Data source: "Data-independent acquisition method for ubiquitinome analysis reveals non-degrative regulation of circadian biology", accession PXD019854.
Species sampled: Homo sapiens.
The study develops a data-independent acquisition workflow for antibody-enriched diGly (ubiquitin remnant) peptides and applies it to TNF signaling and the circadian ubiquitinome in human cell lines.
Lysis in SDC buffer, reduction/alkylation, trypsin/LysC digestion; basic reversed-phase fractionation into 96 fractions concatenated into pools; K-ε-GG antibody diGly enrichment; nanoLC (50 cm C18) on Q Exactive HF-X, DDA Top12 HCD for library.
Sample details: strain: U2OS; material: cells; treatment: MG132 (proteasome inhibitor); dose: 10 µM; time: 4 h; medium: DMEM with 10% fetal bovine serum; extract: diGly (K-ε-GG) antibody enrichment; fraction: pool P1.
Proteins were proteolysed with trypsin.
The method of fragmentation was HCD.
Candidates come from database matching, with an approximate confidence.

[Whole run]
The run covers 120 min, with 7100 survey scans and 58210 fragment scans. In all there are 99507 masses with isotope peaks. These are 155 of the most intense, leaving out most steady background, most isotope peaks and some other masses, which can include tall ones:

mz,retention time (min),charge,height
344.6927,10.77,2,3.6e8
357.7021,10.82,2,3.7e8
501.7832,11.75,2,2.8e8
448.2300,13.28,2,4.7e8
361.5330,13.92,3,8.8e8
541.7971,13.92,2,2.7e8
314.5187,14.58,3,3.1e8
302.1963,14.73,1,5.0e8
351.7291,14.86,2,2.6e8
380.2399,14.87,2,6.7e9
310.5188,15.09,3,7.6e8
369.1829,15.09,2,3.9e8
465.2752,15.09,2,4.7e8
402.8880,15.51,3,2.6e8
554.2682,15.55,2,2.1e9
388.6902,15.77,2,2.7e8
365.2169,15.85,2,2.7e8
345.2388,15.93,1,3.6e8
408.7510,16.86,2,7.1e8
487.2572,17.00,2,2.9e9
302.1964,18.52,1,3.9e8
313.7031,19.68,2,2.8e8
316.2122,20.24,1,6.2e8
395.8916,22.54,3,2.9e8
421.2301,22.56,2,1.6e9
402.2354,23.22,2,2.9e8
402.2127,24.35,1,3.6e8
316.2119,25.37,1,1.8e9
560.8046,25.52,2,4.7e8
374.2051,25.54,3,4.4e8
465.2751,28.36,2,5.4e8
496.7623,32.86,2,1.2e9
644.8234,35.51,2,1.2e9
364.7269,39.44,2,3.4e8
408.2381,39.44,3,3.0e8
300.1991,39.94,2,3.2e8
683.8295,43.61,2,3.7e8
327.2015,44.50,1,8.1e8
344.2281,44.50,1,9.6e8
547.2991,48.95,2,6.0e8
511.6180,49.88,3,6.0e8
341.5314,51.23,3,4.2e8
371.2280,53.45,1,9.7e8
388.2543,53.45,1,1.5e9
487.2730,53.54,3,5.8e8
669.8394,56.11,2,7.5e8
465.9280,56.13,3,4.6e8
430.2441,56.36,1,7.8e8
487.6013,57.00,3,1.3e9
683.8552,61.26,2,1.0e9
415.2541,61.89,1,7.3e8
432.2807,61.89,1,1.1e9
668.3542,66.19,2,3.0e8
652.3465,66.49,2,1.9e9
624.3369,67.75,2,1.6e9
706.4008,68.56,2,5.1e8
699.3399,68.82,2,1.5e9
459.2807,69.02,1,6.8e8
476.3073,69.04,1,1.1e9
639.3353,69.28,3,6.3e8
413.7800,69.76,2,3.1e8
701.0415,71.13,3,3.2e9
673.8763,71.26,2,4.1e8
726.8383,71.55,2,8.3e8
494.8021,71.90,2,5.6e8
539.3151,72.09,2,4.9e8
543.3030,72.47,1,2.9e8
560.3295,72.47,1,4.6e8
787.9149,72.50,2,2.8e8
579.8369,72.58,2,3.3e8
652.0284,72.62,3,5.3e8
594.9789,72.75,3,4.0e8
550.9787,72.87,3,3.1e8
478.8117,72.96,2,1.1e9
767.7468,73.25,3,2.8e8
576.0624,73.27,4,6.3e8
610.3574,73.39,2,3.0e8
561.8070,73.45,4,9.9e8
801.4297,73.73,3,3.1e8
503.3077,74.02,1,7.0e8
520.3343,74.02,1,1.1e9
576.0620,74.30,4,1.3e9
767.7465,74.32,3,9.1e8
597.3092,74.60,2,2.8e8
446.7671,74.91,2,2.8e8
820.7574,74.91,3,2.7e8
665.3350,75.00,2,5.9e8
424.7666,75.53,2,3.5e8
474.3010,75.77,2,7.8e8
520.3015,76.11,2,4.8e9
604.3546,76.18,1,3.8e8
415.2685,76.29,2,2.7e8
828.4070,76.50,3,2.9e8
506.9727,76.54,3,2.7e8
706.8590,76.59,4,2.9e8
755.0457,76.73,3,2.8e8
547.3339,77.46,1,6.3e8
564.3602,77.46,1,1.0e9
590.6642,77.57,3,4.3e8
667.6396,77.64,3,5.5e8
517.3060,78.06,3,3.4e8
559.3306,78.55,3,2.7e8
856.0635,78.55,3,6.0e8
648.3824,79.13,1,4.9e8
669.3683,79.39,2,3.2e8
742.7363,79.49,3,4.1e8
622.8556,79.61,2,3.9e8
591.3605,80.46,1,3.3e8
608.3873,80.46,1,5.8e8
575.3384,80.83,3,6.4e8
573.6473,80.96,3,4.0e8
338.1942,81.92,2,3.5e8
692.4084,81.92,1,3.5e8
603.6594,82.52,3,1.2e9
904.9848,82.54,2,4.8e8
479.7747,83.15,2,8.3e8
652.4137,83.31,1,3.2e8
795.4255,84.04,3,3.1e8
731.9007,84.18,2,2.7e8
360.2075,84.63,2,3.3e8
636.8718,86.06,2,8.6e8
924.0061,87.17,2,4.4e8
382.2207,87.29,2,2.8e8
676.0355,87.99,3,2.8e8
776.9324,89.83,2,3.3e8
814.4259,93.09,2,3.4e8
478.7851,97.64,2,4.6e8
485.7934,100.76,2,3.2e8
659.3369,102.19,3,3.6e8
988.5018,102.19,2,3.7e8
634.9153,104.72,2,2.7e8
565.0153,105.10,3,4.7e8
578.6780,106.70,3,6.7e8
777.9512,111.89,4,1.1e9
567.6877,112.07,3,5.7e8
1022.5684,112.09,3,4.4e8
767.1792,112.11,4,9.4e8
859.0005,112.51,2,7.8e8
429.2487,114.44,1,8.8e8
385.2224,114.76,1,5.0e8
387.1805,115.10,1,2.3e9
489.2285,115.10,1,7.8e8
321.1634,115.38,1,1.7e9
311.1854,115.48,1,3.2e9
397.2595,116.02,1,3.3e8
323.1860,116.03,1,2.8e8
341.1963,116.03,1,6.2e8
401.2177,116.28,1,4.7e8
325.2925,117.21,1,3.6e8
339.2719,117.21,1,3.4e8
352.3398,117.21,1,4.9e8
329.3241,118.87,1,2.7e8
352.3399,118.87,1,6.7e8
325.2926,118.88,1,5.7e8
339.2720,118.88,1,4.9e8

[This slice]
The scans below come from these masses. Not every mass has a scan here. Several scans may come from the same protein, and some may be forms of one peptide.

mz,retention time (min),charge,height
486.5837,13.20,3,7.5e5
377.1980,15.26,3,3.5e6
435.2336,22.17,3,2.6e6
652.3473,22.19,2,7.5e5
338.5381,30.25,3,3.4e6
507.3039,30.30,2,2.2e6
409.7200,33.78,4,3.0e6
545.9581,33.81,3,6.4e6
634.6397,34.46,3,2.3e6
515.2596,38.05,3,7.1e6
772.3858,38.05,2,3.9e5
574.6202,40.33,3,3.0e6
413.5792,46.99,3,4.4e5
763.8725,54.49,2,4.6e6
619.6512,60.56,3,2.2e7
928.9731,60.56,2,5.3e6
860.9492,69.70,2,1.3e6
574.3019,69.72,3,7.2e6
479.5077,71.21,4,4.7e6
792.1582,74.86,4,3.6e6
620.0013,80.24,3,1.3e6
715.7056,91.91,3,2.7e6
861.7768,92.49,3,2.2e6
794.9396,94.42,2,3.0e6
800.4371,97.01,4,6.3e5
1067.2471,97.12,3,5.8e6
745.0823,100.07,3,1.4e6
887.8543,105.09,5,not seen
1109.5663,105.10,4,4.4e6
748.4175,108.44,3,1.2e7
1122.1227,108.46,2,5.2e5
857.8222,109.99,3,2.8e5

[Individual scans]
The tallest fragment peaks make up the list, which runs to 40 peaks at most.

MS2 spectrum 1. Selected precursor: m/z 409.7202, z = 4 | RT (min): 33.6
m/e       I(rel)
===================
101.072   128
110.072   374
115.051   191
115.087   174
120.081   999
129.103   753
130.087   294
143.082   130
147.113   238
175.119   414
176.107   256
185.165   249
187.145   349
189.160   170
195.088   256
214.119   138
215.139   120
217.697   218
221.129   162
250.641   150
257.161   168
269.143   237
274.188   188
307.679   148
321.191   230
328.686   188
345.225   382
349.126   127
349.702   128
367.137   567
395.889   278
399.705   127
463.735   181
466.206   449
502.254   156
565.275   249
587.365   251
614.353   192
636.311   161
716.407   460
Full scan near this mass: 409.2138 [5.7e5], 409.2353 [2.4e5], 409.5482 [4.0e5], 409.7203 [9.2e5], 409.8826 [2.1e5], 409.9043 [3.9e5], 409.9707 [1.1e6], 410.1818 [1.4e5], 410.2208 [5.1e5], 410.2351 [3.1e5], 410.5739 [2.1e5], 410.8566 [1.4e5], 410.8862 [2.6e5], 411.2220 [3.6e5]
Peptide call: DNHVVAAGGVEK(+114.04)AVR (99%)
Interpreted peaks:
110.072,immonium H
175.119,y(1)
214.119,internal-GGV
257.161,y(2)-17
274.188,y(2)
345.225,y(3)
349.126,b(3)-18
349.702,y(5)-18^2
367.137,b(3)
466.206,b(4)
565.275,b(5)
587.365,y(4)
636.311,b(6)
716.407,y(5)

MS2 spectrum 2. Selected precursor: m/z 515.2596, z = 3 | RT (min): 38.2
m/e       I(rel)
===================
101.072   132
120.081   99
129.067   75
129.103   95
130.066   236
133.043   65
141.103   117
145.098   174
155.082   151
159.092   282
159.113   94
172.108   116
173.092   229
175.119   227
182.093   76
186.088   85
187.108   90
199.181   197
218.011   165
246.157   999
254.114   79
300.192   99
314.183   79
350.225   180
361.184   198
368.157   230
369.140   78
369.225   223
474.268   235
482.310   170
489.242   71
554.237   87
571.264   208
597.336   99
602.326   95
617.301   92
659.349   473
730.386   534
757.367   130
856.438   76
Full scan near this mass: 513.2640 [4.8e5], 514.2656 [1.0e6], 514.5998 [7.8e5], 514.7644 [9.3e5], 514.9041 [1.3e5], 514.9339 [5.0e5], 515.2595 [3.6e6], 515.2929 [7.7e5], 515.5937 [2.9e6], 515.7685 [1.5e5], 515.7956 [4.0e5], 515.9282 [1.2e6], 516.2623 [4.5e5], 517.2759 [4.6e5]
Peptide call: QAADWK(+114.04)AGQLDAR (99%)
Interpreted peaks:
101.072,a(1)
129.067,internal-AG
159.092,immonium W
172.108,a(2)
175.119,y(1)
182.093,b(2)-18
186.088,internal-GQ
246.157,y(2)
254.114,b(3)-17
314.183,internal-K(+114.04)A
361.184,y(3)
368.157,b(4)-18
369.140,b(4)-17
474.268,y(4)
554.237,b(5)-18
602.326,y(5)
659.349,y(6)
730.386,y(7)

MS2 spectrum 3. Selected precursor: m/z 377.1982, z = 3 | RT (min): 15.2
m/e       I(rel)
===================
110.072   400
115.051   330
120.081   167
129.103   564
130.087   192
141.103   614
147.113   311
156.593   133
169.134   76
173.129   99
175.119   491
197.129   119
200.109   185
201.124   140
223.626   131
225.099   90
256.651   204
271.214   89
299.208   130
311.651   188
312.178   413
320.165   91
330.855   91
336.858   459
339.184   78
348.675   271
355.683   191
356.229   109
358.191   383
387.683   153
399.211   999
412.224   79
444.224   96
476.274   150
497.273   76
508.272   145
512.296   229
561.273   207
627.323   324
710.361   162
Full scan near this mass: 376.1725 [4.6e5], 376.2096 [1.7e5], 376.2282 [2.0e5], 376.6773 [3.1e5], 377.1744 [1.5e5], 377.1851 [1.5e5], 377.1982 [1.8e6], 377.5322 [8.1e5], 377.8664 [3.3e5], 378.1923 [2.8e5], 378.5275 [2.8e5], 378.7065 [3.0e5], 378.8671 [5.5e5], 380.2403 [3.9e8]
Peptide call: K(+114.04)LM(+15.99)DLSHR (99%)
Interpreted peaks:
110.072,immonium H
156.593,y(2)^2
175.119,y(1)
200.109,y(3)^2
256.651,y(4)^2
312.178,y(2)
355.683,y(6)-64^2
356.229,b(2)
387.683,y(6)^2
399.211,y(3)
412.224,y(7)-64^2
444.224,y(7)^2
512.296,y(4)
627.323,y(5)
710.361,y(6)-64

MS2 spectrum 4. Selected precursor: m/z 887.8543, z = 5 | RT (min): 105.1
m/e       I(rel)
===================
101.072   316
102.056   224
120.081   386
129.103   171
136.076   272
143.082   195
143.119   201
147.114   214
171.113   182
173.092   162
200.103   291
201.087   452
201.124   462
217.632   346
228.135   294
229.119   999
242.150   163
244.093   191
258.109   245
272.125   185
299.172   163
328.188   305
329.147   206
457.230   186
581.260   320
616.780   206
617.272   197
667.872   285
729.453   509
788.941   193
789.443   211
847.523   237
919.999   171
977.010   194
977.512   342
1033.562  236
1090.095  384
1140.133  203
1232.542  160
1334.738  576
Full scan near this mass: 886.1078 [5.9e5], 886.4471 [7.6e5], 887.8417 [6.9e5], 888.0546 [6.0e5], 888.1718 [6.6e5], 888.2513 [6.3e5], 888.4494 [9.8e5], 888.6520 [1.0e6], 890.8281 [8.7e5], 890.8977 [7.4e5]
Peptide call: VEVEC(+57.02)SSLQEAVQAAEAGADLVLLDNFK(+114.04)PEELHPTATVLK (90%)
Interpreted peaks:
101.072,immonium Q
102.056,immonium E
120.081,immonium F
129.103,y(1)-18
143.082,internal-AA
143.119,internal-AV-28
147.114,y(1)
171.113,internal-AV
173.092,internal-TA
200.103,internal-QA
201.087,internal-EA
201.124,a(2)
228.135,internal-VQ
229.119,b(2)
242.150,internal-LQ
244.093,internal-GAD
258.109,internal-QE
272.125,internal-AAE
299.172,internal-AVQ
328.188,b(3)
329.147,internal-QEA
457.230,b(4)
667.872,y(12)^2
729.453,y(7)
788.941,y(13)^2
789.443,y(13)^2 M+1
977.010,y(16)^2
977.512,y(16)^2 M+1
1033.562,y(17)^2
1090.095,y(18)^2
1232.542,b(11)
1334.738,y(12)

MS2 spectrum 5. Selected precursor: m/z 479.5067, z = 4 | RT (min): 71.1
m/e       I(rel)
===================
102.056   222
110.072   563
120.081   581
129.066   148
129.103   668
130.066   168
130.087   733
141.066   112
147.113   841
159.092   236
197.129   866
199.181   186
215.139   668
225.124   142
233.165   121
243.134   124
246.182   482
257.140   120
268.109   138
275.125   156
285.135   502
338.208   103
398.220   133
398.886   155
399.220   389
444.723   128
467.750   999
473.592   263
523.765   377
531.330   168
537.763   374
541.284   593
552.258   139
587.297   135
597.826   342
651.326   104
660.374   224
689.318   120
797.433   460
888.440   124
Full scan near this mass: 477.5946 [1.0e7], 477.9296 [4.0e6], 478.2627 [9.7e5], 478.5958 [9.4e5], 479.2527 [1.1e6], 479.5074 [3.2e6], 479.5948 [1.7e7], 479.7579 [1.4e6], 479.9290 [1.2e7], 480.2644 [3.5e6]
Peptide call: ILNEPLK(+114.04)HSDFFNVK (60%); or something else (40%)
Interpreted peaks:
102.056,immonium E
110.072,immonium H
120.081,immonium F
129.103,y(1)-18
130.087,y(1)-17
147.113,y(1)
199.181,a(2)
246.182,y(2)

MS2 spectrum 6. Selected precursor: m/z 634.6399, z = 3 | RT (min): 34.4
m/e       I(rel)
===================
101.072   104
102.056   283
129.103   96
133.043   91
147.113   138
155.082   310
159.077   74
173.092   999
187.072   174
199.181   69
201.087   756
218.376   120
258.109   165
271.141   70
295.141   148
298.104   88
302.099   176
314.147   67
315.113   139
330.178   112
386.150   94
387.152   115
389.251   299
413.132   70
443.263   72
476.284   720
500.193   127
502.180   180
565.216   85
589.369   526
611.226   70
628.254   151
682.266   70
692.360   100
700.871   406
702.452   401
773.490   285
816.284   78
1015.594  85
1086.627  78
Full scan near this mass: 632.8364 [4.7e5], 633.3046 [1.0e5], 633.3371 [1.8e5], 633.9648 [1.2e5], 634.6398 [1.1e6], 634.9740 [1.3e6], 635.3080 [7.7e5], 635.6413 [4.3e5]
Peptide call: AEGEDPGC(+57.02)ANQALISK(+114.04)K (99%)
Interpreted peaks:
101.072,immonium Q
102.056,immonium E
129.103,y(1)-18
133.043,immonium C(cam)
147.113,y(1)
155.082,internal-PG
159.077,internal-EG-28
173.092,a(2)
187.072,internal-EG
201.087,b(2)
258.109,b(3)
302.099,internal-GED
314.147,internal-ANQ
315.113,internal-PGC(+57.02)
330.178,internal-SK(+114.04)
386.150,internal-PGC(+57.02)A
387.152,b(4)
389.251,y(2)
443.263,internal-ISK(+114.04)
476.284,y(3)
500.193,internal-PGC(+57.02)AN
502.180,b(5)
589.369,y(4)
628.254,internal-PGC(+57.02)ANQ
692.360,y(12)-17^2
700.871,y(12)^2
702.452,y(5)
773.490,y(6)
816.284,b(8)
1015.594,y(8)
1086.627,y(9)

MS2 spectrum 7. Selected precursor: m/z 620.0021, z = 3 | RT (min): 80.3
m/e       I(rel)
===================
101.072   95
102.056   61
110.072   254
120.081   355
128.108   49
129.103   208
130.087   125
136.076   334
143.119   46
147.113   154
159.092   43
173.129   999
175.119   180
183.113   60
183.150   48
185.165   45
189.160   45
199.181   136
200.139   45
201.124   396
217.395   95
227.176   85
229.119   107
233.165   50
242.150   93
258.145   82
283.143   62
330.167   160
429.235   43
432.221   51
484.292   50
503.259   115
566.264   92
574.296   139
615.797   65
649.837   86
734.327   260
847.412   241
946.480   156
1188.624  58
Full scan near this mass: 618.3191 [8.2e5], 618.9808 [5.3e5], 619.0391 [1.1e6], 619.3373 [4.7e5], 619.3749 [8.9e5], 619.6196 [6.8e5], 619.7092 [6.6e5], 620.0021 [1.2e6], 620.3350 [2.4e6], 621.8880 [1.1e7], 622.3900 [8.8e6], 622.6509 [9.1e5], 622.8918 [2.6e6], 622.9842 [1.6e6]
Peptide call: SIEVLQK(+114.04)VLC(+57.02)AAQER (99%)
Interpreted peaks:
101.072,immonium Q
102.056,immonium E
173.129,a(2)
175.119,y(1)
183.113,b(2)-18
201.124,b(2)
229.119,internal-EV
242.150,internal-LQ
330.167,b(3)
429.235,b(4)
432.221,y(3)
484.292,internal-LQK(+114.04)
503.259,y(4)
574.296,y(5)
649.837,y(10)-18^2
734.327,y(6)
847.412,y(7)
946.480,y(8)
1188.624,y(9)

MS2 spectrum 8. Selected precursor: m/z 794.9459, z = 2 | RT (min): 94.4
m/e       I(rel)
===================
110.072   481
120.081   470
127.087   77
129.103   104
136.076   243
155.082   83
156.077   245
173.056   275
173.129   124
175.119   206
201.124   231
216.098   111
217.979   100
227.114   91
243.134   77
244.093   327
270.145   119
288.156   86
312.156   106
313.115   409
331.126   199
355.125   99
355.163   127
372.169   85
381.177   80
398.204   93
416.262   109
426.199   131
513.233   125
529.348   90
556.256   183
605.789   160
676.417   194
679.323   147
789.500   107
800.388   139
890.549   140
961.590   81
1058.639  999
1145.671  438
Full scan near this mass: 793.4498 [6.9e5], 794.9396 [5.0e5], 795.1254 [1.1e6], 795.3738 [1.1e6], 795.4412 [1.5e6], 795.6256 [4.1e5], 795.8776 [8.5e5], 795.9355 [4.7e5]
Peptide call: DGASLSPATLFIQIR (90%)
Interpreted peaks:
120.081,immonium F
173.056,b(2)
173.129,internal-SL-28
175.119,y(1)
201.124,internal-SL
216.098,a(3)
244.093,b(3)
270.145,internal-PAT
288.156,internal-SLS
313.115,b(4)-18
331.126,b(4)
416.262,y(3)
426.199,b(5)-18
513.233,b(6)-18
529.348,y(4)
676.417,y(5)
789.500,y(6)
800.388,b(9)
890.549,y(7)
961.590,y(8)
1058.639,y(9)
1145.671,y(10)

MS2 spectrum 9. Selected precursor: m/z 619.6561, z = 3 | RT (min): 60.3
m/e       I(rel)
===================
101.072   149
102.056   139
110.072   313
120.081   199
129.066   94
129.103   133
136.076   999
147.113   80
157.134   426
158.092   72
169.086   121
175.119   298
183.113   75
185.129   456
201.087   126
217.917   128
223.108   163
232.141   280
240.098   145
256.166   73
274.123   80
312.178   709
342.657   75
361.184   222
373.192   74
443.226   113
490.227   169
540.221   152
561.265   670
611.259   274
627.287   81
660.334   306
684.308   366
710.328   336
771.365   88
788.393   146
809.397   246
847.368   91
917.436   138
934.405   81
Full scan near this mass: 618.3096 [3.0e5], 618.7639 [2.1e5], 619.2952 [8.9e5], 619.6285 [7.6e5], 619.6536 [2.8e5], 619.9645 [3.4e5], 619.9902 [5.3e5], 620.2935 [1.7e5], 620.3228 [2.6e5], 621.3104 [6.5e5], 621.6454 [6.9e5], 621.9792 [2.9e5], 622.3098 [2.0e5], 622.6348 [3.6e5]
Peptide call: LAAEK(+114.04)EALEQVAEEGR (90%)
Interpreted peaks:
101.072,immonium Q
102.056,immonium E
157.134,a(2)
158.092,y(1)-17
175.119,y(1)
185.129,b(2)
232.141,y(2)
256.166,b(3)
361.184,y(3)
443.226,internal-AEK(+114.04)
490.227,y(4)
561.265,y(5)
660.334,y(6)
771.365,y(7)-17
788.393,y(7)
917.436,y(8)

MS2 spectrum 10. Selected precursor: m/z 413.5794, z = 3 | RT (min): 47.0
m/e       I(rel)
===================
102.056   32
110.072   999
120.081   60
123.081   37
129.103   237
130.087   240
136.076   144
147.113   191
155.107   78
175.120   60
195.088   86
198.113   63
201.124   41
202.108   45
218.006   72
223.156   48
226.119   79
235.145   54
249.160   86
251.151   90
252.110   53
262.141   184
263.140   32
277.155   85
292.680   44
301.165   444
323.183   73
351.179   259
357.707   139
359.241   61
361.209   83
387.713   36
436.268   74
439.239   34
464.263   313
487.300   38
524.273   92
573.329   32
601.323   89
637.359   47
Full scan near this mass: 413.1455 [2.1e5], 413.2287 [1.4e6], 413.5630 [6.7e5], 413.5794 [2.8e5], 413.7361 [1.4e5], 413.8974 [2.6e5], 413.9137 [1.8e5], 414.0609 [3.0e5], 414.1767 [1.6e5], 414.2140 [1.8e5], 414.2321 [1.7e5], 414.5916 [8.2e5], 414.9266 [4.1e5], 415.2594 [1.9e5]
Peptide call: LK(+114.04)VEAPQALR (65%); or something else (35%)
Interpreted peaks:
102.056,immonium E
175.120,y(1)
292.680,y(5)^2
359.241,y(3)
487.300,y(4)
637.359,b(5)-18

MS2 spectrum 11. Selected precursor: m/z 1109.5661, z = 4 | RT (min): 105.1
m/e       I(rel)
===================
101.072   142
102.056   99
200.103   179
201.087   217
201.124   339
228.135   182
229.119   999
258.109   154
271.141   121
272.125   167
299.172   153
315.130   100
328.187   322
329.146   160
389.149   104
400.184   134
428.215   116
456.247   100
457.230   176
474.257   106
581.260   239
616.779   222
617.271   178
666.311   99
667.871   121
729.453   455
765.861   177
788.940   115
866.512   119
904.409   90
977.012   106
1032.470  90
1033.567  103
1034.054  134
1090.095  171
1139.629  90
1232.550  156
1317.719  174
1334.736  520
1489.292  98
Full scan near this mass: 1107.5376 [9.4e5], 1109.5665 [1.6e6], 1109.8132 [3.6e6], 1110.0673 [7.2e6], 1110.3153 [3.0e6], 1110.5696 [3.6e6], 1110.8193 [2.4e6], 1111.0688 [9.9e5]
Same neutral mass as scan 4, at another charge and at about the same time. Shared peaks include that scan's b(4), b(11), y(7), y(12), y(12)^2, y(13)^2, y(16)^2 and y(18)^2.
Peptide call: VEVEC(+57.02)SSLQEAVQAAEAGADLVLLDNFK(+114.04)PEELHPTATVLK (90%)
Interpreted peaks:
101.072,immonium Q
102.056,immonium E
200.103,internal-QA
201.087,internal-EA
201.124,a(2)
228.135,internal-VQ
229.119,b(2)
258.109,internal-QE
271.141,internal-QAA
272.125,internal-AAE
299.172,internal-AVQ
315.130,internal-AGAD
328.187,b(3)
329.146,internal-QEA
389.149,internal-VEC(+57.02)
400.184,internal-QAAE
428.215,internal-QEAV
456.247,internal-LLDN
457.230,b(4)
667.871,y(12)^2
729.453,y(7)
788.940,y(13)^2
866.512,y(8)
904.409,b(8)
977.012,y(16)^2
1032.470,b(9)
1090.095,y(18)^2
1139.629,y(19)^2
1232.550,b(11)
1317.719,y(23)^2
1334.736,y(12)

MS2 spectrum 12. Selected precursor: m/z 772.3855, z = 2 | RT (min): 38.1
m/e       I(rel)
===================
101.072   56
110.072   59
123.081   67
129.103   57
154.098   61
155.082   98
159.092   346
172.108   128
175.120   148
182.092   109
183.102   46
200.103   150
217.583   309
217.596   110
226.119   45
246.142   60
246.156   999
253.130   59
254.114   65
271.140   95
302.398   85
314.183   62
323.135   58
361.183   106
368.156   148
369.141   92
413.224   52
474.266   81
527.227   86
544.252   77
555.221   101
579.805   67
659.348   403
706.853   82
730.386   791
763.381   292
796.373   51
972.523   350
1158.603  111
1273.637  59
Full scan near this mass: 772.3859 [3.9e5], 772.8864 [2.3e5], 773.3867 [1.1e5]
The same neutral mass as scan 2, in a different charge state and at about the same time. Recurring here: that scan's y(1), y(2), y(3), y(4), y(6) and y(7).
Peptide call: QAADWK(+114.04)AGQLDAR (99%)
Interpreted peaks:
101.072,a(1)
159.092,immonium W
172.108,a(2)
175.120,y(1)
182.092,b(2)-18
200.103,b(2)
246.156,y(2)
253.130,b(3)-18
254.114,b(3)-17
271.140,b(3)
314.183,internal-K(+114.04)A
361.183,y(3)
368.156,b(4)-18
369.141,b(4)-17
474.266,y(4)
544.252,internal-DWK(+114.04)
555.221,b(5)-17
579.805,y(9)^2
659.348,y(6)
730.386,y(7)
763.381,parent-18^2
796.373,b(6)-18
972.523,y(8)
1158.603,y(9)
1273.637,y(10)

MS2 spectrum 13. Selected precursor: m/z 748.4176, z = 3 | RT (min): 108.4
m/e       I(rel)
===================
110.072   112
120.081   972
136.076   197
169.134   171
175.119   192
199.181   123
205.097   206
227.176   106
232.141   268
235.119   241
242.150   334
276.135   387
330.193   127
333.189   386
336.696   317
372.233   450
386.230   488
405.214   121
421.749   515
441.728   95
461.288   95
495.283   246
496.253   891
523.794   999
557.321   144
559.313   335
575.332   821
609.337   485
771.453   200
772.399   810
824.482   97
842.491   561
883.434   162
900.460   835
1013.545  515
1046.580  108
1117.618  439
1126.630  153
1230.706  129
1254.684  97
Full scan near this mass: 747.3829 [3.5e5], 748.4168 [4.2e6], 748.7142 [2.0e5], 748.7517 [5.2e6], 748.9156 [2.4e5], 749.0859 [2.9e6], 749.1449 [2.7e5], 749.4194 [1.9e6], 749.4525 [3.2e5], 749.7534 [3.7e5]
Peptide call: HPLINPVAFGALLQYLYTGR (99%)
Interpreted peaks:
110.072,immonium H
120.081,immonium F
136.076,immonium Y
175.119,y(1)
199.181,internal-LI-28
205.097,internal-FG
227.176,internal-LI
232.141,y(2)
235.119,b(2)
242.150,internal-LQ
276.135,internal-AFG
330.193,b(3)-18
333.189,y(3)
336.696,b(6)^2
386.230,b(7)^2
405.214,internal-LQY
421.749,b(8)^2
441.728,y(7)-18^2
461.288,b(4)
495.283,b(9)^2
496.253,y(4)
523.794,b(10)^2
557.321,b(5)-18
559.313,b(11)^2
575.332,b(5)
609.337,y(5)
771.453,b(7)
772.399,y(6)
824.482,b(8)-18
842.491,b(8)
883.434,y(7)-17
900.460,y(7)
1013.545,y(8)
1046.580,b(10)
1117.618,b(11)
1126.630,y(9)
1230.706,b(12)
1254.684,y(11)

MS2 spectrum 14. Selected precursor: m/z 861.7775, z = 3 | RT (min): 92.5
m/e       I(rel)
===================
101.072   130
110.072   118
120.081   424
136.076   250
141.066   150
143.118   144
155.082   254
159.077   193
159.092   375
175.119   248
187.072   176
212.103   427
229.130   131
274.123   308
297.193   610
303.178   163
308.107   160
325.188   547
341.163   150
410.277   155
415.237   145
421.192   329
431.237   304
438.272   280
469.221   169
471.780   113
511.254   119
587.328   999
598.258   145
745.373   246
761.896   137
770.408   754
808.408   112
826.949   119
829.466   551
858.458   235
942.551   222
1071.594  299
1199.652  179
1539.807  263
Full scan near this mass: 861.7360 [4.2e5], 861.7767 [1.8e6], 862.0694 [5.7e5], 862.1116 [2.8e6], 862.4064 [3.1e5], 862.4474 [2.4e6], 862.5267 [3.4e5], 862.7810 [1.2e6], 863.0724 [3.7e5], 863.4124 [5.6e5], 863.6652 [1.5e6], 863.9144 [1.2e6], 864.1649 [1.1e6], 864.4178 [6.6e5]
Peptide call: GEPGGILC(+57.02)FLPGWQEIK(+114.04)GVQQR (99%)
Interpreted peaks:
101.072,immonium Q
120.081,immonium F
155.082,internal-PG
159.077,a(2)
159.092,immonium W
175.119,y(1)
187.072,b(2)
212.103,internal-PGG
274.123,internal-LC(+57.02)
303.178,y(2)
308.107,internal-C(+57.02)F
325.188,internal-PGGI
341.163,internal-PGW
415.237,y(6)^2
421.192,internal-LC(+57.02)F
431.237,y(3)
438.272,internal-PGGIL
469.221,internal-PGWQ
471.780,y(7)^2
511.254,b(6)
587.328,y(5)
761.896,y(12)-17^2
770.408,y(12)^2
826.949,y(13)^2
829.466,y(6)
942.551,y(7)
1071.594,y(8)
1199.652,y(9)
1539.807,y(12)

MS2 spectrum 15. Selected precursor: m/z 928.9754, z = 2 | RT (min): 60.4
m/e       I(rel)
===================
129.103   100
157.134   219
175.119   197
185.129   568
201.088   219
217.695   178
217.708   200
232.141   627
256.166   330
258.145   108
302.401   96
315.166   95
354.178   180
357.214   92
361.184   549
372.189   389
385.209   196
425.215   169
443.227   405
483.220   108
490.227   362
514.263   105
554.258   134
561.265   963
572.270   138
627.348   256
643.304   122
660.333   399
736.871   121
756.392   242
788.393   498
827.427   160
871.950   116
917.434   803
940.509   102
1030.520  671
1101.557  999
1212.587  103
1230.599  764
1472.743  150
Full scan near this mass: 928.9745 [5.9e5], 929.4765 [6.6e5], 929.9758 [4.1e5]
The same neutral mass as scan 9, at another charge and at about the same time. Shared peaks include that scan's y(1), y(2), y(3), y(4), y(5), y(6), y(7) and y(8).
Peptide call: LAAEK(+114.04)EALEQVAEEGR (99%)
Interpreted peaks:
157.134,a(2)
175.119,y(1)
185.129,b(2)
201.088,internal-AE
232.141,y(2)
256.166,b(3)
354.178,internal-EK(+114.04)-18
357.214,a(4)
361.184,y(3)
372.189,internal-EK(+114.04)
385.209,b(4)
425.215,internal-AEK(+114.04)-18
443.227,internal-AEK(+114.04)
490.227,y(4)
514.263,internal-AAEK(+114.04)
561.265,y(5)
572.270,internal-AEK(+114.04)E
627.348,b(5)
643.304,y(6)-17
660.333,y(6)
736.871,y(12)^2
756.392,b(6)
788.393,y(7)
827.427,b(7)
917.434,y(8)
940.509,b(8)
1030.520,y(9)
1101.557,y(10)
1212.587,y(11)-18
1230.599,y(11)
1472.743,y(12)

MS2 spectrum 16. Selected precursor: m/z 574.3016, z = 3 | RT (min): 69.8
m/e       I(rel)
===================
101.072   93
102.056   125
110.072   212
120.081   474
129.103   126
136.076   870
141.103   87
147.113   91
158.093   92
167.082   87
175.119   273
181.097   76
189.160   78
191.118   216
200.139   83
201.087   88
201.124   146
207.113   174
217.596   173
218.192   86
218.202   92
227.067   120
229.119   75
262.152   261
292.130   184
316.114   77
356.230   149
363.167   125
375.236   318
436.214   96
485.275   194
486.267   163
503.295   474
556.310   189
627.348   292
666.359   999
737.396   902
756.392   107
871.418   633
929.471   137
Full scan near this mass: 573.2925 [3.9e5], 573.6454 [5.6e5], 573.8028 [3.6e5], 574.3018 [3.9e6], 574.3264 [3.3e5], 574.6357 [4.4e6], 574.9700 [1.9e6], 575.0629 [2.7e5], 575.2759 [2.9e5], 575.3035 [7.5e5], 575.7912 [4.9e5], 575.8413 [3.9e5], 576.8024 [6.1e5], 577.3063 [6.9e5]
Peptide call: K(+114.04)LEAAEDIAYQLSR (99%)
Interpreted peaks:
101.072,immonium Q
102.056,immonium E
136.076,immonium Y
158.093,y(1)-17
175.119,y(1)
201.087,internal-EA
201.124,internal-LS
229.119,internal-DI
262.152,y(2)
292.130,internal-YQ
316.114,internal-AED
356.230,b(2)
363.167,internal-AYQ
375.236,y(3)
436.214,b(7)^2
485.275,b(3)
486.267,y(4)-17
503.295,y(4)
556.310,b(4)
627.348,b(5)
666.359,y(5)
737.396,y(6)
756.392,b(6)
871.418,b(7)

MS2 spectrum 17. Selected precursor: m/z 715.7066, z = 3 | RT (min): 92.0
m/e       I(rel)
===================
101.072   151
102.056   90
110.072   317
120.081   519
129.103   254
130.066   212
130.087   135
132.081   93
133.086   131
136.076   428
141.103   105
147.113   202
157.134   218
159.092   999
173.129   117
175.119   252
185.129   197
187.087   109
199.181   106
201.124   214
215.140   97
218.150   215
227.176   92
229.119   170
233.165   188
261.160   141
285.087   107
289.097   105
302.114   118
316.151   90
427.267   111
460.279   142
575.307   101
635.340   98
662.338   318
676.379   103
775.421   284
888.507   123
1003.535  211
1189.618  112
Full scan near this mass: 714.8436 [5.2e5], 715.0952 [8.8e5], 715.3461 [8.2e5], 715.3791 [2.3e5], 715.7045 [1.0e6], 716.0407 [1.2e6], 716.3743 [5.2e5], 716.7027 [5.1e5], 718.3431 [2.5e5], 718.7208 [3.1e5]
Peptide call: LAK(+114.04)QC(+57.02)QLWDLLSDLEAK (99%)
Interpreted peaks:
101.072,immonium Q
102.056,immonium E
129.103,y(1)-18
130.087,y(1)-17
147.113,y(1)
157.134,a(2)
159.092,immonium W
185.129,b(2)
199.181,internal-LL-28
201.124,y(2)-17
218.150,y(2)
227.176,internal-LL
229.119,internal-DL
289.097,internal-QC(+57.02)
302.114,internal-WD
316.151,internal-LSD
427.267,b(3)
460.279,y(4)
575.307,y(5)
662.338,y(6)
775.421,y(7)
888.507,y(8)
1003.535,y(9)
1189.618,y(10)

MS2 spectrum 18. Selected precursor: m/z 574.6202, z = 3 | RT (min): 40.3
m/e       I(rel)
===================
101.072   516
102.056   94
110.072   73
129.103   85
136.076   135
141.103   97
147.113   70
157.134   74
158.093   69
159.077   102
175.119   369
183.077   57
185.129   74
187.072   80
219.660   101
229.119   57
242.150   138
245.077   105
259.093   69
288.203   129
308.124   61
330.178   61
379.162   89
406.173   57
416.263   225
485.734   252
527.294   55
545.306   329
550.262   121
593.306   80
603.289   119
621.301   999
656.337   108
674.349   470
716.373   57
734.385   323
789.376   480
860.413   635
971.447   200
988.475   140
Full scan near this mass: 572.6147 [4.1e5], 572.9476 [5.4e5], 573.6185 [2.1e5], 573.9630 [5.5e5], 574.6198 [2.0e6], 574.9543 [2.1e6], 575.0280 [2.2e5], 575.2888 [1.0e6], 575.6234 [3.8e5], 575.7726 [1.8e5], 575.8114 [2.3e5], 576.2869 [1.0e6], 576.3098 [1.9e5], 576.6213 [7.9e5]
Peptide call: K(+114.04)SGYAIQADEEQLR (99%)
Interpreted peaks:
101.072,immonium Q
102.056,immonium E
136.076,immonium Y
157.134,internal-AI-28
158.093,y(1)-17
159.077,internal-AD-28
175.119,y(1)
185.129,internal-AI
187.072,internal-AD
242.150,internal-IQ
245.077,internal-DE
259.093,internal-EE
288.203,y(2)
308.124,internal-SGY
330.178,b(2)
379.162,internal-SGYA
416.263,y(3)
485.734,y(8)-18^2
527.294,y(4)-18
545.306,y(4)
550.262,b(4)
593.306,a(5)
603.289,b(5)-18
621.301,b(5)
656.337,y(5)-18
674.349,y(5)
716.373,b(6)-18
734.385,b(6)
789.376,y(6)
860.413,y(7)
971.447,y(8)-17
988.475,y(8)

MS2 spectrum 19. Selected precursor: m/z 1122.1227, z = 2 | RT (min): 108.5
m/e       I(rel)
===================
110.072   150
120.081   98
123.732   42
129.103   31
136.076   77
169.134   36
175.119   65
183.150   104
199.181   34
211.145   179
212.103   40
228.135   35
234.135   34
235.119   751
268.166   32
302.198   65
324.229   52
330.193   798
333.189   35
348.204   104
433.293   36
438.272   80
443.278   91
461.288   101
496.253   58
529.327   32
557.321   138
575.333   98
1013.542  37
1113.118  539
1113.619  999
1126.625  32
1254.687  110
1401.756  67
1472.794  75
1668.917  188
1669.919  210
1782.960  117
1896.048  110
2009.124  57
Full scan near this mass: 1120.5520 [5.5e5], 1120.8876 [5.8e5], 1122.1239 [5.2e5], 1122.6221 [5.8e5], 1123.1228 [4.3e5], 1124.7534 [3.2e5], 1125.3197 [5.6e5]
The same neutral mass as scan 13, at another charge and at about the same time. Recurring here: scan 13's b(4), b(5), y(1), y(3), y(4), y(8), y(9) and y(11).
Peptide call: HPLINPVAFGALLQYLYTGR (99%)
Interpreted peaks:
110.072,immonium H
120.081,immonium F
136.076,immonium Y
175.119,y(1)
183.150,internal-PL-28
211.145,internal-PL
212.103,internal-NP
228.135,internal-IN
235.119,b(2)
268.166,internal-PVA
324.229,internal-PLI
330.193,b(3)-18
333.189,y(3)
348.204,b(3)
433.293,a(4)
438.272,internal-PLIN
443.278,b(4)-18
461.288,b(4)
496.253,y(4)
557.321,b(5)-18
575.333,b(5)
1013.542,y(8)
1113.118,parent-18^2
1113.619,parent-17^2
1126.625,y(9)
1254.687,y(11)
1401.756,y(12)
1472.794,y(13)
1668.917,y(15)
1669.919,y(15) M+1
1782.960,y(16)
1896.048,y(17)
2009.124,y(18)

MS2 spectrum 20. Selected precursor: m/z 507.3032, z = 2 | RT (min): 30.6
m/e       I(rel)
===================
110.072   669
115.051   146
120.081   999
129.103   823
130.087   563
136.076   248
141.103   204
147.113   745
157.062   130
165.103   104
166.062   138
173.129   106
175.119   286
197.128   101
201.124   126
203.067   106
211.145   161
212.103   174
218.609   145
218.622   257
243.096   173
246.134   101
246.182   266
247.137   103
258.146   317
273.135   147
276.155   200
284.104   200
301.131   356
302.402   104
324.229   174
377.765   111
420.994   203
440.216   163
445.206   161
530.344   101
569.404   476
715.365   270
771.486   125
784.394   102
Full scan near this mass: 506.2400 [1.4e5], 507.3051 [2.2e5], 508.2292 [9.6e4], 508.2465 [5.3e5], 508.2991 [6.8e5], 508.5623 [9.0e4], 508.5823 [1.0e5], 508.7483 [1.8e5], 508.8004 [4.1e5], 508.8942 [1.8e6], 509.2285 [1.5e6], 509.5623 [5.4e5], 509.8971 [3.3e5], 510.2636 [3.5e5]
Peptide call: SDK(+114.04)PLLVK (98%)
Interpreted peaks:
129.103,y(1)-18
130.087,y(1)-17
147.113,y(1)
203.067,b(2)
246.182,y(2)
324.229,internal-PLL
445.206,b(3)
569.404,y(5)

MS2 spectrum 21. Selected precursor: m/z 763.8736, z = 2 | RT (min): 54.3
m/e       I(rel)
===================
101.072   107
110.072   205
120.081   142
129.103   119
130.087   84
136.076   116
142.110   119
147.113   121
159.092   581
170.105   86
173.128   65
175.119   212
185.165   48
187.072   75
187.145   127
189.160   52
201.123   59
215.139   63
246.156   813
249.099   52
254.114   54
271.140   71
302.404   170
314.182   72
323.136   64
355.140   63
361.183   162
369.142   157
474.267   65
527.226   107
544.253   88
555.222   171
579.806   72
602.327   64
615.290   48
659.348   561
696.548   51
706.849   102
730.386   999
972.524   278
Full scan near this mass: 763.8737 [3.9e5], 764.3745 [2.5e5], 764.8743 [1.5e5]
Relative to scan 12, this peptide measures about 17.02 Da lighter. Shared peaks include that scan's y(1), y(2), y(3), y(4), y(6), y(7), y(8) and y(9)^2. Shifted by that mass: scan 12's b(3) to 254.114.
Peptide call: (-17.03)-QAADWK(+114.04)AGQLDAR (99%)
Interpreted peaks:
101.072,immonium Q
159.092,immonium W
175.119,y(1)
187.072,internal-AD
246.156,y(2)
254.114,b(3)
314.182,internal-K(+114.04)A
361.183,y(3)
369.142,b(4)
474.267,y(4)
527.226,a(5)
544.253,internal-DWK(+114.04)
555.222,b(5)
579.806,y(9)^2
602.327,y(5)
615.290,internal-ADWK(+114.04)
659.348,y(6)
730.386,y(7)
972.524,y(8)

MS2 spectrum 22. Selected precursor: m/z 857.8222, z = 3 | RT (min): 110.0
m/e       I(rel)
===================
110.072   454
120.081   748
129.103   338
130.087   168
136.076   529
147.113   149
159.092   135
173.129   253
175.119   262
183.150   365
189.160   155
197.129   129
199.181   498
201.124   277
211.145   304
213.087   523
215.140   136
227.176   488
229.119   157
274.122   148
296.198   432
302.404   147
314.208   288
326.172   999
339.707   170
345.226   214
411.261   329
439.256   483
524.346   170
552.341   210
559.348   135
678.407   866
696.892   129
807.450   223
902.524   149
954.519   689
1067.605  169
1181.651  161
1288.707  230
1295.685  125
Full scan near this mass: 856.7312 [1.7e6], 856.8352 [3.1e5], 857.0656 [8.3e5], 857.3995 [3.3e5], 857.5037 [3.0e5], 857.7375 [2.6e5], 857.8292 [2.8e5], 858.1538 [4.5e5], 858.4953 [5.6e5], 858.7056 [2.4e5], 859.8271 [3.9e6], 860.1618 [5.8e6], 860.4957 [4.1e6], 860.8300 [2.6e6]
Peptide call: LPDLIIFLHTLNNIFEPHVAVR (99%)
Interpreted peaks:
110.072,immonium H
120.081,immonium F
175.119,y(1)
183.150,a(2)
197.129,internal-TL-18
199.181,internal-LI-28
201.124,internal-DL-28
211.145,b(2)
213.087,internal-PD
215.140,internal-TL
227.176,internal-LI
229.119,internal-DL
326.172,b(3)
339.707,y(6)^2
345.226,y(3)
411.261,a(4)
439.256,b(4)
524.346,a(5)
552.341,b(5)
678.407,y(6)
807.450,y(7)
954.519,y(8)
1067.605,y(9)
1181.651,y(10)
1295.685,y(11)

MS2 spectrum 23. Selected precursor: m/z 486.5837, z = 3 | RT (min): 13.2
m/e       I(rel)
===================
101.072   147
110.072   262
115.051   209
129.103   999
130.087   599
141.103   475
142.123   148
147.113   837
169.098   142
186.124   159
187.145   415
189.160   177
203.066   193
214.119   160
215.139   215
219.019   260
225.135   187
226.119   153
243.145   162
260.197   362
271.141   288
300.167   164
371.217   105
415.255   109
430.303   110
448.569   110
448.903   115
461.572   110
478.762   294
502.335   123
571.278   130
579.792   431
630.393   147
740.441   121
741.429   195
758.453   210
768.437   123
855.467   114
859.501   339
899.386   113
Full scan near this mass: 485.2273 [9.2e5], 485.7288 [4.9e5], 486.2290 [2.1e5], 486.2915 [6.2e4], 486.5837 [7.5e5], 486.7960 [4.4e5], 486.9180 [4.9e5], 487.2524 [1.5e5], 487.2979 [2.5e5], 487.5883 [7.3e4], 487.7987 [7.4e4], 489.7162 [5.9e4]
Peptide call: GK(+114.04)SDTSSNHAVLK (99%)
Interpreted peaks:
110.072,immonium H
129.103,y(1)-18
130.087,y(1)-17
147.113,y(1)
260.197,y(2)
300.167,b(2)
430.303,y(4)
478.762,y(9)^2
571.278,y(11)-17^2
579.792,y(11)^2
768.437,y(7)
855.467,y(8)

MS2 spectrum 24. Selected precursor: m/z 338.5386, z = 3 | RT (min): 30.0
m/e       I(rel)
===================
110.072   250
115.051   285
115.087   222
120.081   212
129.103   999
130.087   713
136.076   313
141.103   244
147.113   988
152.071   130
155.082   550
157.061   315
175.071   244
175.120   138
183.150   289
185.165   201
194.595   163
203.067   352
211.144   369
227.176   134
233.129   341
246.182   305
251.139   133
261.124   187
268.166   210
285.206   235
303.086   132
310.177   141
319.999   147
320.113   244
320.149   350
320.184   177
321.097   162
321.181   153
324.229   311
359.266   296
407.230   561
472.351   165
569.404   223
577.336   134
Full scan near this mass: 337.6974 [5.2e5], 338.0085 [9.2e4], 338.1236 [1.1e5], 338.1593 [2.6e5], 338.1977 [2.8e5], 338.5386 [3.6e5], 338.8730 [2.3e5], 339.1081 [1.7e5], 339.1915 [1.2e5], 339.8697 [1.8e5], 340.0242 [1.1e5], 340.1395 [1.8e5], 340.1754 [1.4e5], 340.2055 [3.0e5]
The same neutral mass as scan 20, at another charge. The peaks in common include scan 20's b(2), y(1), y(2) and y(5).
Peptide call: SDK(+114.04)PLLVK (99%)
Interpreted peaks:
129.103,y(1)-18
130.087,y(1)-17
147.113,y(1)
175.071,a(2)
203.067,b(2)
246.182,y(2)
285.206,y(5)^2
324.229,internal-PLL
359.266,y(3)
472.351,y(4)
569.404,y(5)

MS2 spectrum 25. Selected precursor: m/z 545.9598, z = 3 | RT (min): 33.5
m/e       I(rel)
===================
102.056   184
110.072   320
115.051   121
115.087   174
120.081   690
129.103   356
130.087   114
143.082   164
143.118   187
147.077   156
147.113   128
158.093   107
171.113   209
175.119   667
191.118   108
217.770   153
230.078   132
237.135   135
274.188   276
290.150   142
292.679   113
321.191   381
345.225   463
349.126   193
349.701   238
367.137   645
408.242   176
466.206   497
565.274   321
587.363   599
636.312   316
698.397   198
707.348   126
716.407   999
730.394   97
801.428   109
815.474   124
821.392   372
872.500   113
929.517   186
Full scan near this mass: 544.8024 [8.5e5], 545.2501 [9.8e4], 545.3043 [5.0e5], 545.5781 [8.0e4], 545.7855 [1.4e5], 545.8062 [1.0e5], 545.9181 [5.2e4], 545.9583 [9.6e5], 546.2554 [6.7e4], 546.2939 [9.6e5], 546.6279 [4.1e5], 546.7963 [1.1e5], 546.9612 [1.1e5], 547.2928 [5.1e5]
The same neutral mass as scan 1, in a different charge state and at about the same time. Shared peaks include scan 1's b(4), b(5), b(6), y(1), y(2), y(3), y(4) and y(5).
Peptide call: DNHVVAAGGVEK(+114.04)AVR (99%)
Interpreted peaks:
102.056,immonium E
110.072,immonium H
115.051,internal-GG
115.087,internal-AA-28
143.082,internal-AA
143.118,internal-VA-28
158.093,y(1)-17
171.113,internal-VA
175.119,y(1)
230.078,b(2)
237.135,internal-HV
274.188,y(2)
345.225,y(3)
349.126,b(3)-18
349.701,y(5)-18^2
367.137,b(3)
408.242,y(6)^2
466.206,b(4)
565.274,b(5)
587.363,y(4)
636.312,b(6)
698.397,y(5)-18
707.348,b(7)
716.407,y(5)
815.474,y(6)
821.392,b(9)
872.500,y(7)
929.517,y(8)

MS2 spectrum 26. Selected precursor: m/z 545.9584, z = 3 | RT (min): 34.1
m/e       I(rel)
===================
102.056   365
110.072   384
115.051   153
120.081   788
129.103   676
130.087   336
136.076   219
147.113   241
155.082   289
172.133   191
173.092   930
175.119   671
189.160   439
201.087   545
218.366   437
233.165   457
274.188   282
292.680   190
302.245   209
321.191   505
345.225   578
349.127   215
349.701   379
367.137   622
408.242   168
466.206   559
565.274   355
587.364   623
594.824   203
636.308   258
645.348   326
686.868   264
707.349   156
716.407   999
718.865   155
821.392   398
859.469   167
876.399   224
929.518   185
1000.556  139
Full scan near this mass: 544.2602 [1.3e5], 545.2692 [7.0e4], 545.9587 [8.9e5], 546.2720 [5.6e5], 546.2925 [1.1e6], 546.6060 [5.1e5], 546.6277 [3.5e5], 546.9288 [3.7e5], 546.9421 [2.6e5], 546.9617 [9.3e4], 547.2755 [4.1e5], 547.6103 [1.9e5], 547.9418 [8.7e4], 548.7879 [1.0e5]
Same neutral mass as scan 1, at another charge and at about the same time. Shared peaks include scan 1's b(4), b(5), b(6), y(1), y(2), y(3), y(4) and y(5).
Peptide call: DNHVVAAGGVEK(+114.04)AVR (99%)
Interpreted peaks:
102.056,immonium E
110.072,immonium H
115.051,internal-GG
175.119,y(1)
274.188,y(2)
345.225,y(3)
349.127,b(3)-18
349.701,y(5)-18^2
367.137,b(3)
408.242,y(6)^2
466.206,b(4)
565.274,b(5)
587.364,y(4)
636.308,b(6)
707.349,b(7)
716.407,y(5)
821.392,b(9)
929.518,y(8)
1000.556,y(9)

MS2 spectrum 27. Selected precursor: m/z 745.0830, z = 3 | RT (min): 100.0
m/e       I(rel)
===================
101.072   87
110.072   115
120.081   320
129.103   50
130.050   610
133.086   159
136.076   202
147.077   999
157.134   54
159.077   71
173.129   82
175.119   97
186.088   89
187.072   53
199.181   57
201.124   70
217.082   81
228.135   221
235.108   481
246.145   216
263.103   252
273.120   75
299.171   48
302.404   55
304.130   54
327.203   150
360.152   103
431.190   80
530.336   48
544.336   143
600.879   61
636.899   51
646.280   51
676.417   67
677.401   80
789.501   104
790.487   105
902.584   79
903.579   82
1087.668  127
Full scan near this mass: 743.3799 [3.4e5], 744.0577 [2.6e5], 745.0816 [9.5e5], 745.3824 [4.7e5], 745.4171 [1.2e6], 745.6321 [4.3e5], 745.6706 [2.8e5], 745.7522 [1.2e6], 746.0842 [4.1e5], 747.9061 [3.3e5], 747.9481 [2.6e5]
Peptide call: INVIVHLLGQLAAGSAASSNAVQ (90%)
Interpreted peaks:
101.072,immonium Q
110.072,immonium H
130.050,y(1)-17
147.077,y(1)
159.077,internal-SA
186.088,internal-GQ
228.135,b(2)
246.145,y(2)
273.120,internal-SNA
299.171,y(3)-18
327.203,b(3)
360.152,internal-ASSN
544.336,b(10)^2
600.879,b(11)^2
676.417,b(6)
789.501,b(7)
902.584,b(8)
1087.668,b(10)

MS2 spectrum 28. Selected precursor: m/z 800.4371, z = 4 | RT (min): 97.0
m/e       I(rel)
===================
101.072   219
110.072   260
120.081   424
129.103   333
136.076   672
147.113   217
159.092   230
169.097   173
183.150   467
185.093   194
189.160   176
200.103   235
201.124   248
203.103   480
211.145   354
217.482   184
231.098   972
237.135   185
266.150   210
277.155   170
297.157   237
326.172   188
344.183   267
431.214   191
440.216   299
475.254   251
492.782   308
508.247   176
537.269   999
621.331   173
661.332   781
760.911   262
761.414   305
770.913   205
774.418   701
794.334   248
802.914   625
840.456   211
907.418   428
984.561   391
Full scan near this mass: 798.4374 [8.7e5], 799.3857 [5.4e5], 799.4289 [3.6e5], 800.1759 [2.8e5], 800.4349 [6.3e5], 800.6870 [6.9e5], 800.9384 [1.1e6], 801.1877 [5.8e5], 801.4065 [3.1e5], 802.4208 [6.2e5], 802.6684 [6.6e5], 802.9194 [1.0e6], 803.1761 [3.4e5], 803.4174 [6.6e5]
Peptide call: TELSPAQIK(+114.04)QLLQNPPAGVDPIIWEQAK (90%)
Interpreted peaks:
101.072,immonium Q
129.103,y(1)-18
147.113,y(1)
159.092,immonium W
169.097,internal-PA
183.150,internal-PI-28
185.093,internal-SP
200.103,internal-AQ
201.124,y(2)-17
203.103,a(2)
211.145,internal-PI
231.098,b(2)
266.150,internal-PPA
297.157,internal-PAQ
326.172,b(3)-18
344.183,b(3)
431.214,b(4)
440.216,internal-PAGVD
475.254,y(4)
492.782,y(8)^2
537.269,internal-PPAGVD
661.332,y(5)
760.911,y(14)^2
761.414,y(14)^2 M+1
774.418,y(6)
840.456,b(8)
984.561,y(8)

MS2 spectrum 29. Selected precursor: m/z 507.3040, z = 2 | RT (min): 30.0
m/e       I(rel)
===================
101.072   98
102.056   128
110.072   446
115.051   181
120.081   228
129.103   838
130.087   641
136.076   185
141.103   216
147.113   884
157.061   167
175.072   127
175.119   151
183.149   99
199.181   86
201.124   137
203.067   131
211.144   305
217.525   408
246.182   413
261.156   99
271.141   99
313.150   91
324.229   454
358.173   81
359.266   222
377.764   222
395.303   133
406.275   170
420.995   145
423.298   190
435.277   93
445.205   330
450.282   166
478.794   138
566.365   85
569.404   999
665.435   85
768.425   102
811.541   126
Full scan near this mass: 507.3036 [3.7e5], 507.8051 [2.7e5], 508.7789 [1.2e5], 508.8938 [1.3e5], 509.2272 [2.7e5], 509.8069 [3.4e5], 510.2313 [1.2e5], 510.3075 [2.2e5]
The same neutral mass as scan 24, in a different charge state and at about the same time. The peaks in common include that scan's b(2), y(1), y(2), y(3) and y(5).
Peptide call: SDK(+114.04)PLLVK (99%)
Interpreted peaks:
129.103,y(1)-18
130.087,y(1)-17
147.113,y(1)
175.072,a(2)
183.149,internal-PL-28
203.067,b(2)
211.144,internal-PL
246.182,y(2)
324.229,internal-PLL
358.173,internal-DK(+114.04)
359.266,y(3)
406.275,y(6)^2
423.298,internal-PLLV
445.205,b(3)
566.365,internal-K(+114.04)PLL
569.404,y(5)
768.425,b(6)
811.541,y(6)

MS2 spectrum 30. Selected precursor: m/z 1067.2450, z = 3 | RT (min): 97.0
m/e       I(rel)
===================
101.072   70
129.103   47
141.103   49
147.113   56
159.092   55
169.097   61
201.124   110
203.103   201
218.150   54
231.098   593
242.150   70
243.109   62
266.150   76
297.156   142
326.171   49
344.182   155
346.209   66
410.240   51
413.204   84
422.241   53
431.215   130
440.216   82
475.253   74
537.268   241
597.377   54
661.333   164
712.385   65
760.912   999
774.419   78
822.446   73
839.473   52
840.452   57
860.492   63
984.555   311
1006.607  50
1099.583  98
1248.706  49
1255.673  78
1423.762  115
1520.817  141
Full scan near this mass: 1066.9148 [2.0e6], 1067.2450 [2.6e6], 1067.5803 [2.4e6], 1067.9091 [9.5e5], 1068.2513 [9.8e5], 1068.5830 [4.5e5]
Peptide call: TELSPAQIK(+114.04)QLLQNPPAGVDPIIWEQAK via the M+1 peak (90%); or TELSPAQIK(+114.04)QLLQN(+0.98)PPAGVDPIIWEQAK (5%)
Interpreted peaks (first sequence):
101.072,immonium Q
129.103,y(1)-18
141.103,internal-PA-28
147.113,y(1)
159.092,immonium W
169.097,internal-PA
201.124,y(2)-17
203.103,a(2)
218.150,y(2)
231.098,b(2)
242.150,internal-QI
243.109,internal-QN
266.150,internal-PPA
297.156,internal-PAQ
326.171,b(3)-18
344.182,b(3)
346.209,y(3)
410.240,internal-PAQI
413.204,b(4)-18
422.241,internal-PPAGV
431.215,b(4)
440.216,internal-PAGVD
475.253,y(4)
537.268,internal-PPAGVD
597.377,internal-IK(+114.04)QL
661.333,y(5)
712.385,y(13)^2
760.912,y(14)^2
774.419,y(6)
822.446,b(8)-18
840.452,b(8)
984.555,y(8)
1099.583,y(9)
1255.673,y(11)
1423.762,y(13)
1520.817,y(14)

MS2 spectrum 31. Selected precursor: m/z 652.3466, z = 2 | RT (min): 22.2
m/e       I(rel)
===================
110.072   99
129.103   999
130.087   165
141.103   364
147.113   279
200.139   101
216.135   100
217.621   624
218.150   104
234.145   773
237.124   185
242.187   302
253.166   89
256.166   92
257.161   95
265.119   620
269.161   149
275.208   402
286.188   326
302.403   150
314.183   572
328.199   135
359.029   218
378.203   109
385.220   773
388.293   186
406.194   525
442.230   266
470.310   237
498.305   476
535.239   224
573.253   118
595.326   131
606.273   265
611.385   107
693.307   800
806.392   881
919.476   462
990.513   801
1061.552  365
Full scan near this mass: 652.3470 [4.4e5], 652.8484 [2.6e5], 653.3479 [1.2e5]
Peptide call: K(+114.04)AAIISAEGDSK (99%)
Interpreted peaks:
129.103,y(1)-18
130.087,y(1)-17
147.113,y(1)
216.135,y(2)-18
234.145,y(2)
256.166,internal-AAI
286.188,a(2)
314.183,b(2)
385.220,b(3)
406.194,y(4)
470.310,a(4)
498.305,b(4)
535.239,y(5)
606.273,y(6)
611.385,b(5)
693.307,y(7)
806.392,y(8)
919.476,y(9)
990.513,y(10)
1061.552,y(11)

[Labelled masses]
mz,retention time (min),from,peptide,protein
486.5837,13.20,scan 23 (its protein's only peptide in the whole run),GK(+114.04)SDTSSNHAVLK,C1QTNF3 (rests on one peptide)
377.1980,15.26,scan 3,K(+114.04)LM(+15.99)DLSHR,NUP54
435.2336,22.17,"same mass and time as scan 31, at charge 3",K(+114.04)AAIISAEGDSK,PHB1
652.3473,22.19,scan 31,K(+114.04)AAIISAEGDSK,PHB1
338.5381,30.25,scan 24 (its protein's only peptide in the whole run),SDK(+114.04)PLLVK,NOL10 (rests on one peptide)
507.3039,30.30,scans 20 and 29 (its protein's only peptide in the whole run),SDK(+114.04)PLLVK,NOL10 (rests on one peptide)
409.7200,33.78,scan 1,DNHVVAAGGVEK(+114.04)AVR,QPRT
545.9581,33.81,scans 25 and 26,DNHVVAAGGVEK(+114.04)AVR,QPRT
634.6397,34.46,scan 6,AEGEDPGC(+57.02)ANQALISK(+114.04)K,ARHGAP23
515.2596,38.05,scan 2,QAADWK(+114.04)AGQLDAR,ITPRIP
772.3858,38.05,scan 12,QAADWK(+114.04)AGQLDAR,ITPRIP
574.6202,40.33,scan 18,K(+114.04)SGYAIQADEEQLR,NUP54
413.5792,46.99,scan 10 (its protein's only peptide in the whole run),LK(+114.04)VEAPQALR (uncertain),"ADK, if the peptide is right (rests on one peptide)"
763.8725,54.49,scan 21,(-17.03)-QAADWK(+114.04)AGQLDAR,ITPRIP
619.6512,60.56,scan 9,LAAEK(+114.04)EALEQVAEEGR,ITPRIP
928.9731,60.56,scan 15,LAAEK(+114.04)EALEQVAEEGR,ITPRIP
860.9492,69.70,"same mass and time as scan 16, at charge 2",K(+114.04)LEAAEDIAYQLSR,PHB1
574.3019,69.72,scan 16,K(+114.04)LEAAEDIAYQLSR,PHB1
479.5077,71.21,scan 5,ILNEPLK(+114.04)HSDFFNVK (uncertain),"MRPS2, if the peptide is right"
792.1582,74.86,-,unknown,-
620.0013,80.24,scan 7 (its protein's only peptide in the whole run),SIEVLQK(+114.04)VLC(+57.02)AAQER,RHPN2P1 (or a close relative) (rests on one peptide)
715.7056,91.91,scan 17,LAK(+114.04)QC(+57.02)QLWDLLSDLEAK,ABTB1
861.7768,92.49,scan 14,GEPGGILC(+57.02)FLPGWQEIK(+114.04)GVQQR,DHX30
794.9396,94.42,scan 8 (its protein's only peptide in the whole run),DGASLSPATLFIQIR,PLCD3 (rests on one peptide)
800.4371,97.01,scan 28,TELSPAQIK(+114.04)QLLQNPPAGVDPIIWEQAK,NUP54
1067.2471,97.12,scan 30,TELSPAQIK(+114.04)QLLQNPPAGVDPIIWEQAK via the M+1 peak,NUP54
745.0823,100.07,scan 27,INVIVHLLGQLAAGSAASSNAVQ,EDRF1
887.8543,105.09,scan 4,VEVEC(+57.02)SSLQEAVQAAEAGADLVLLDNFK(+114.04)PEELHPTATVLK,QPRT
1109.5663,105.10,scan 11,VEVEC(+57.02)SSLQEAVQAAEAGADLVLLDNFK(+114.04)PEELHPTATVLK,QPRT
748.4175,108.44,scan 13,HPLINPVAFGALLQYLYTGR,ABTB1
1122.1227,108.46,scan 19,HPLINPVAFGALLQYLYTGR,ABTB1
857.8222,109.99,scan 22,LPDLIIFLHTLNNIFEPHVAVR,MRPS2

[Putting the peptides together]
- Scans 1, 4, 11, 25 and 26: 2 peptides of Nicotinate-nucleotide pyrophosphorylase [carboxylating] (QPRT, Q15274). These scans cover residues 172-186 and 198-237 of its 297 residues.
- Scans 2, 9, 12, 15 and 21: 2 peptides of Inositol 1,4,5-trisphosphate receptor-interacting protein (ITPRIP, Q8IWB1). These scans cover residues 62-77 and 445-457 of its 547 residues.
- Scans 3, 18, 28 and 30: 3 peptides of Nucleoporin p54 (NUP54, Q7Z3B4). These scans cover residues 286-313, 378-385 and 398-411 of its 507 residues.
- Scans 13, 17 and 19: 2 peptides of Ankyrin repeat and BTB/POZ domain-containing protein 1 (ABTB1, Q969K4). These scans cover residues 158-177 and 191-207 of its 478 residues.
- Scans 16 and 31: 2 peptides of Prohibitin 1 (PHB1, P35232). These scans cover residues 208-219 and 240-253 of its 272 residues.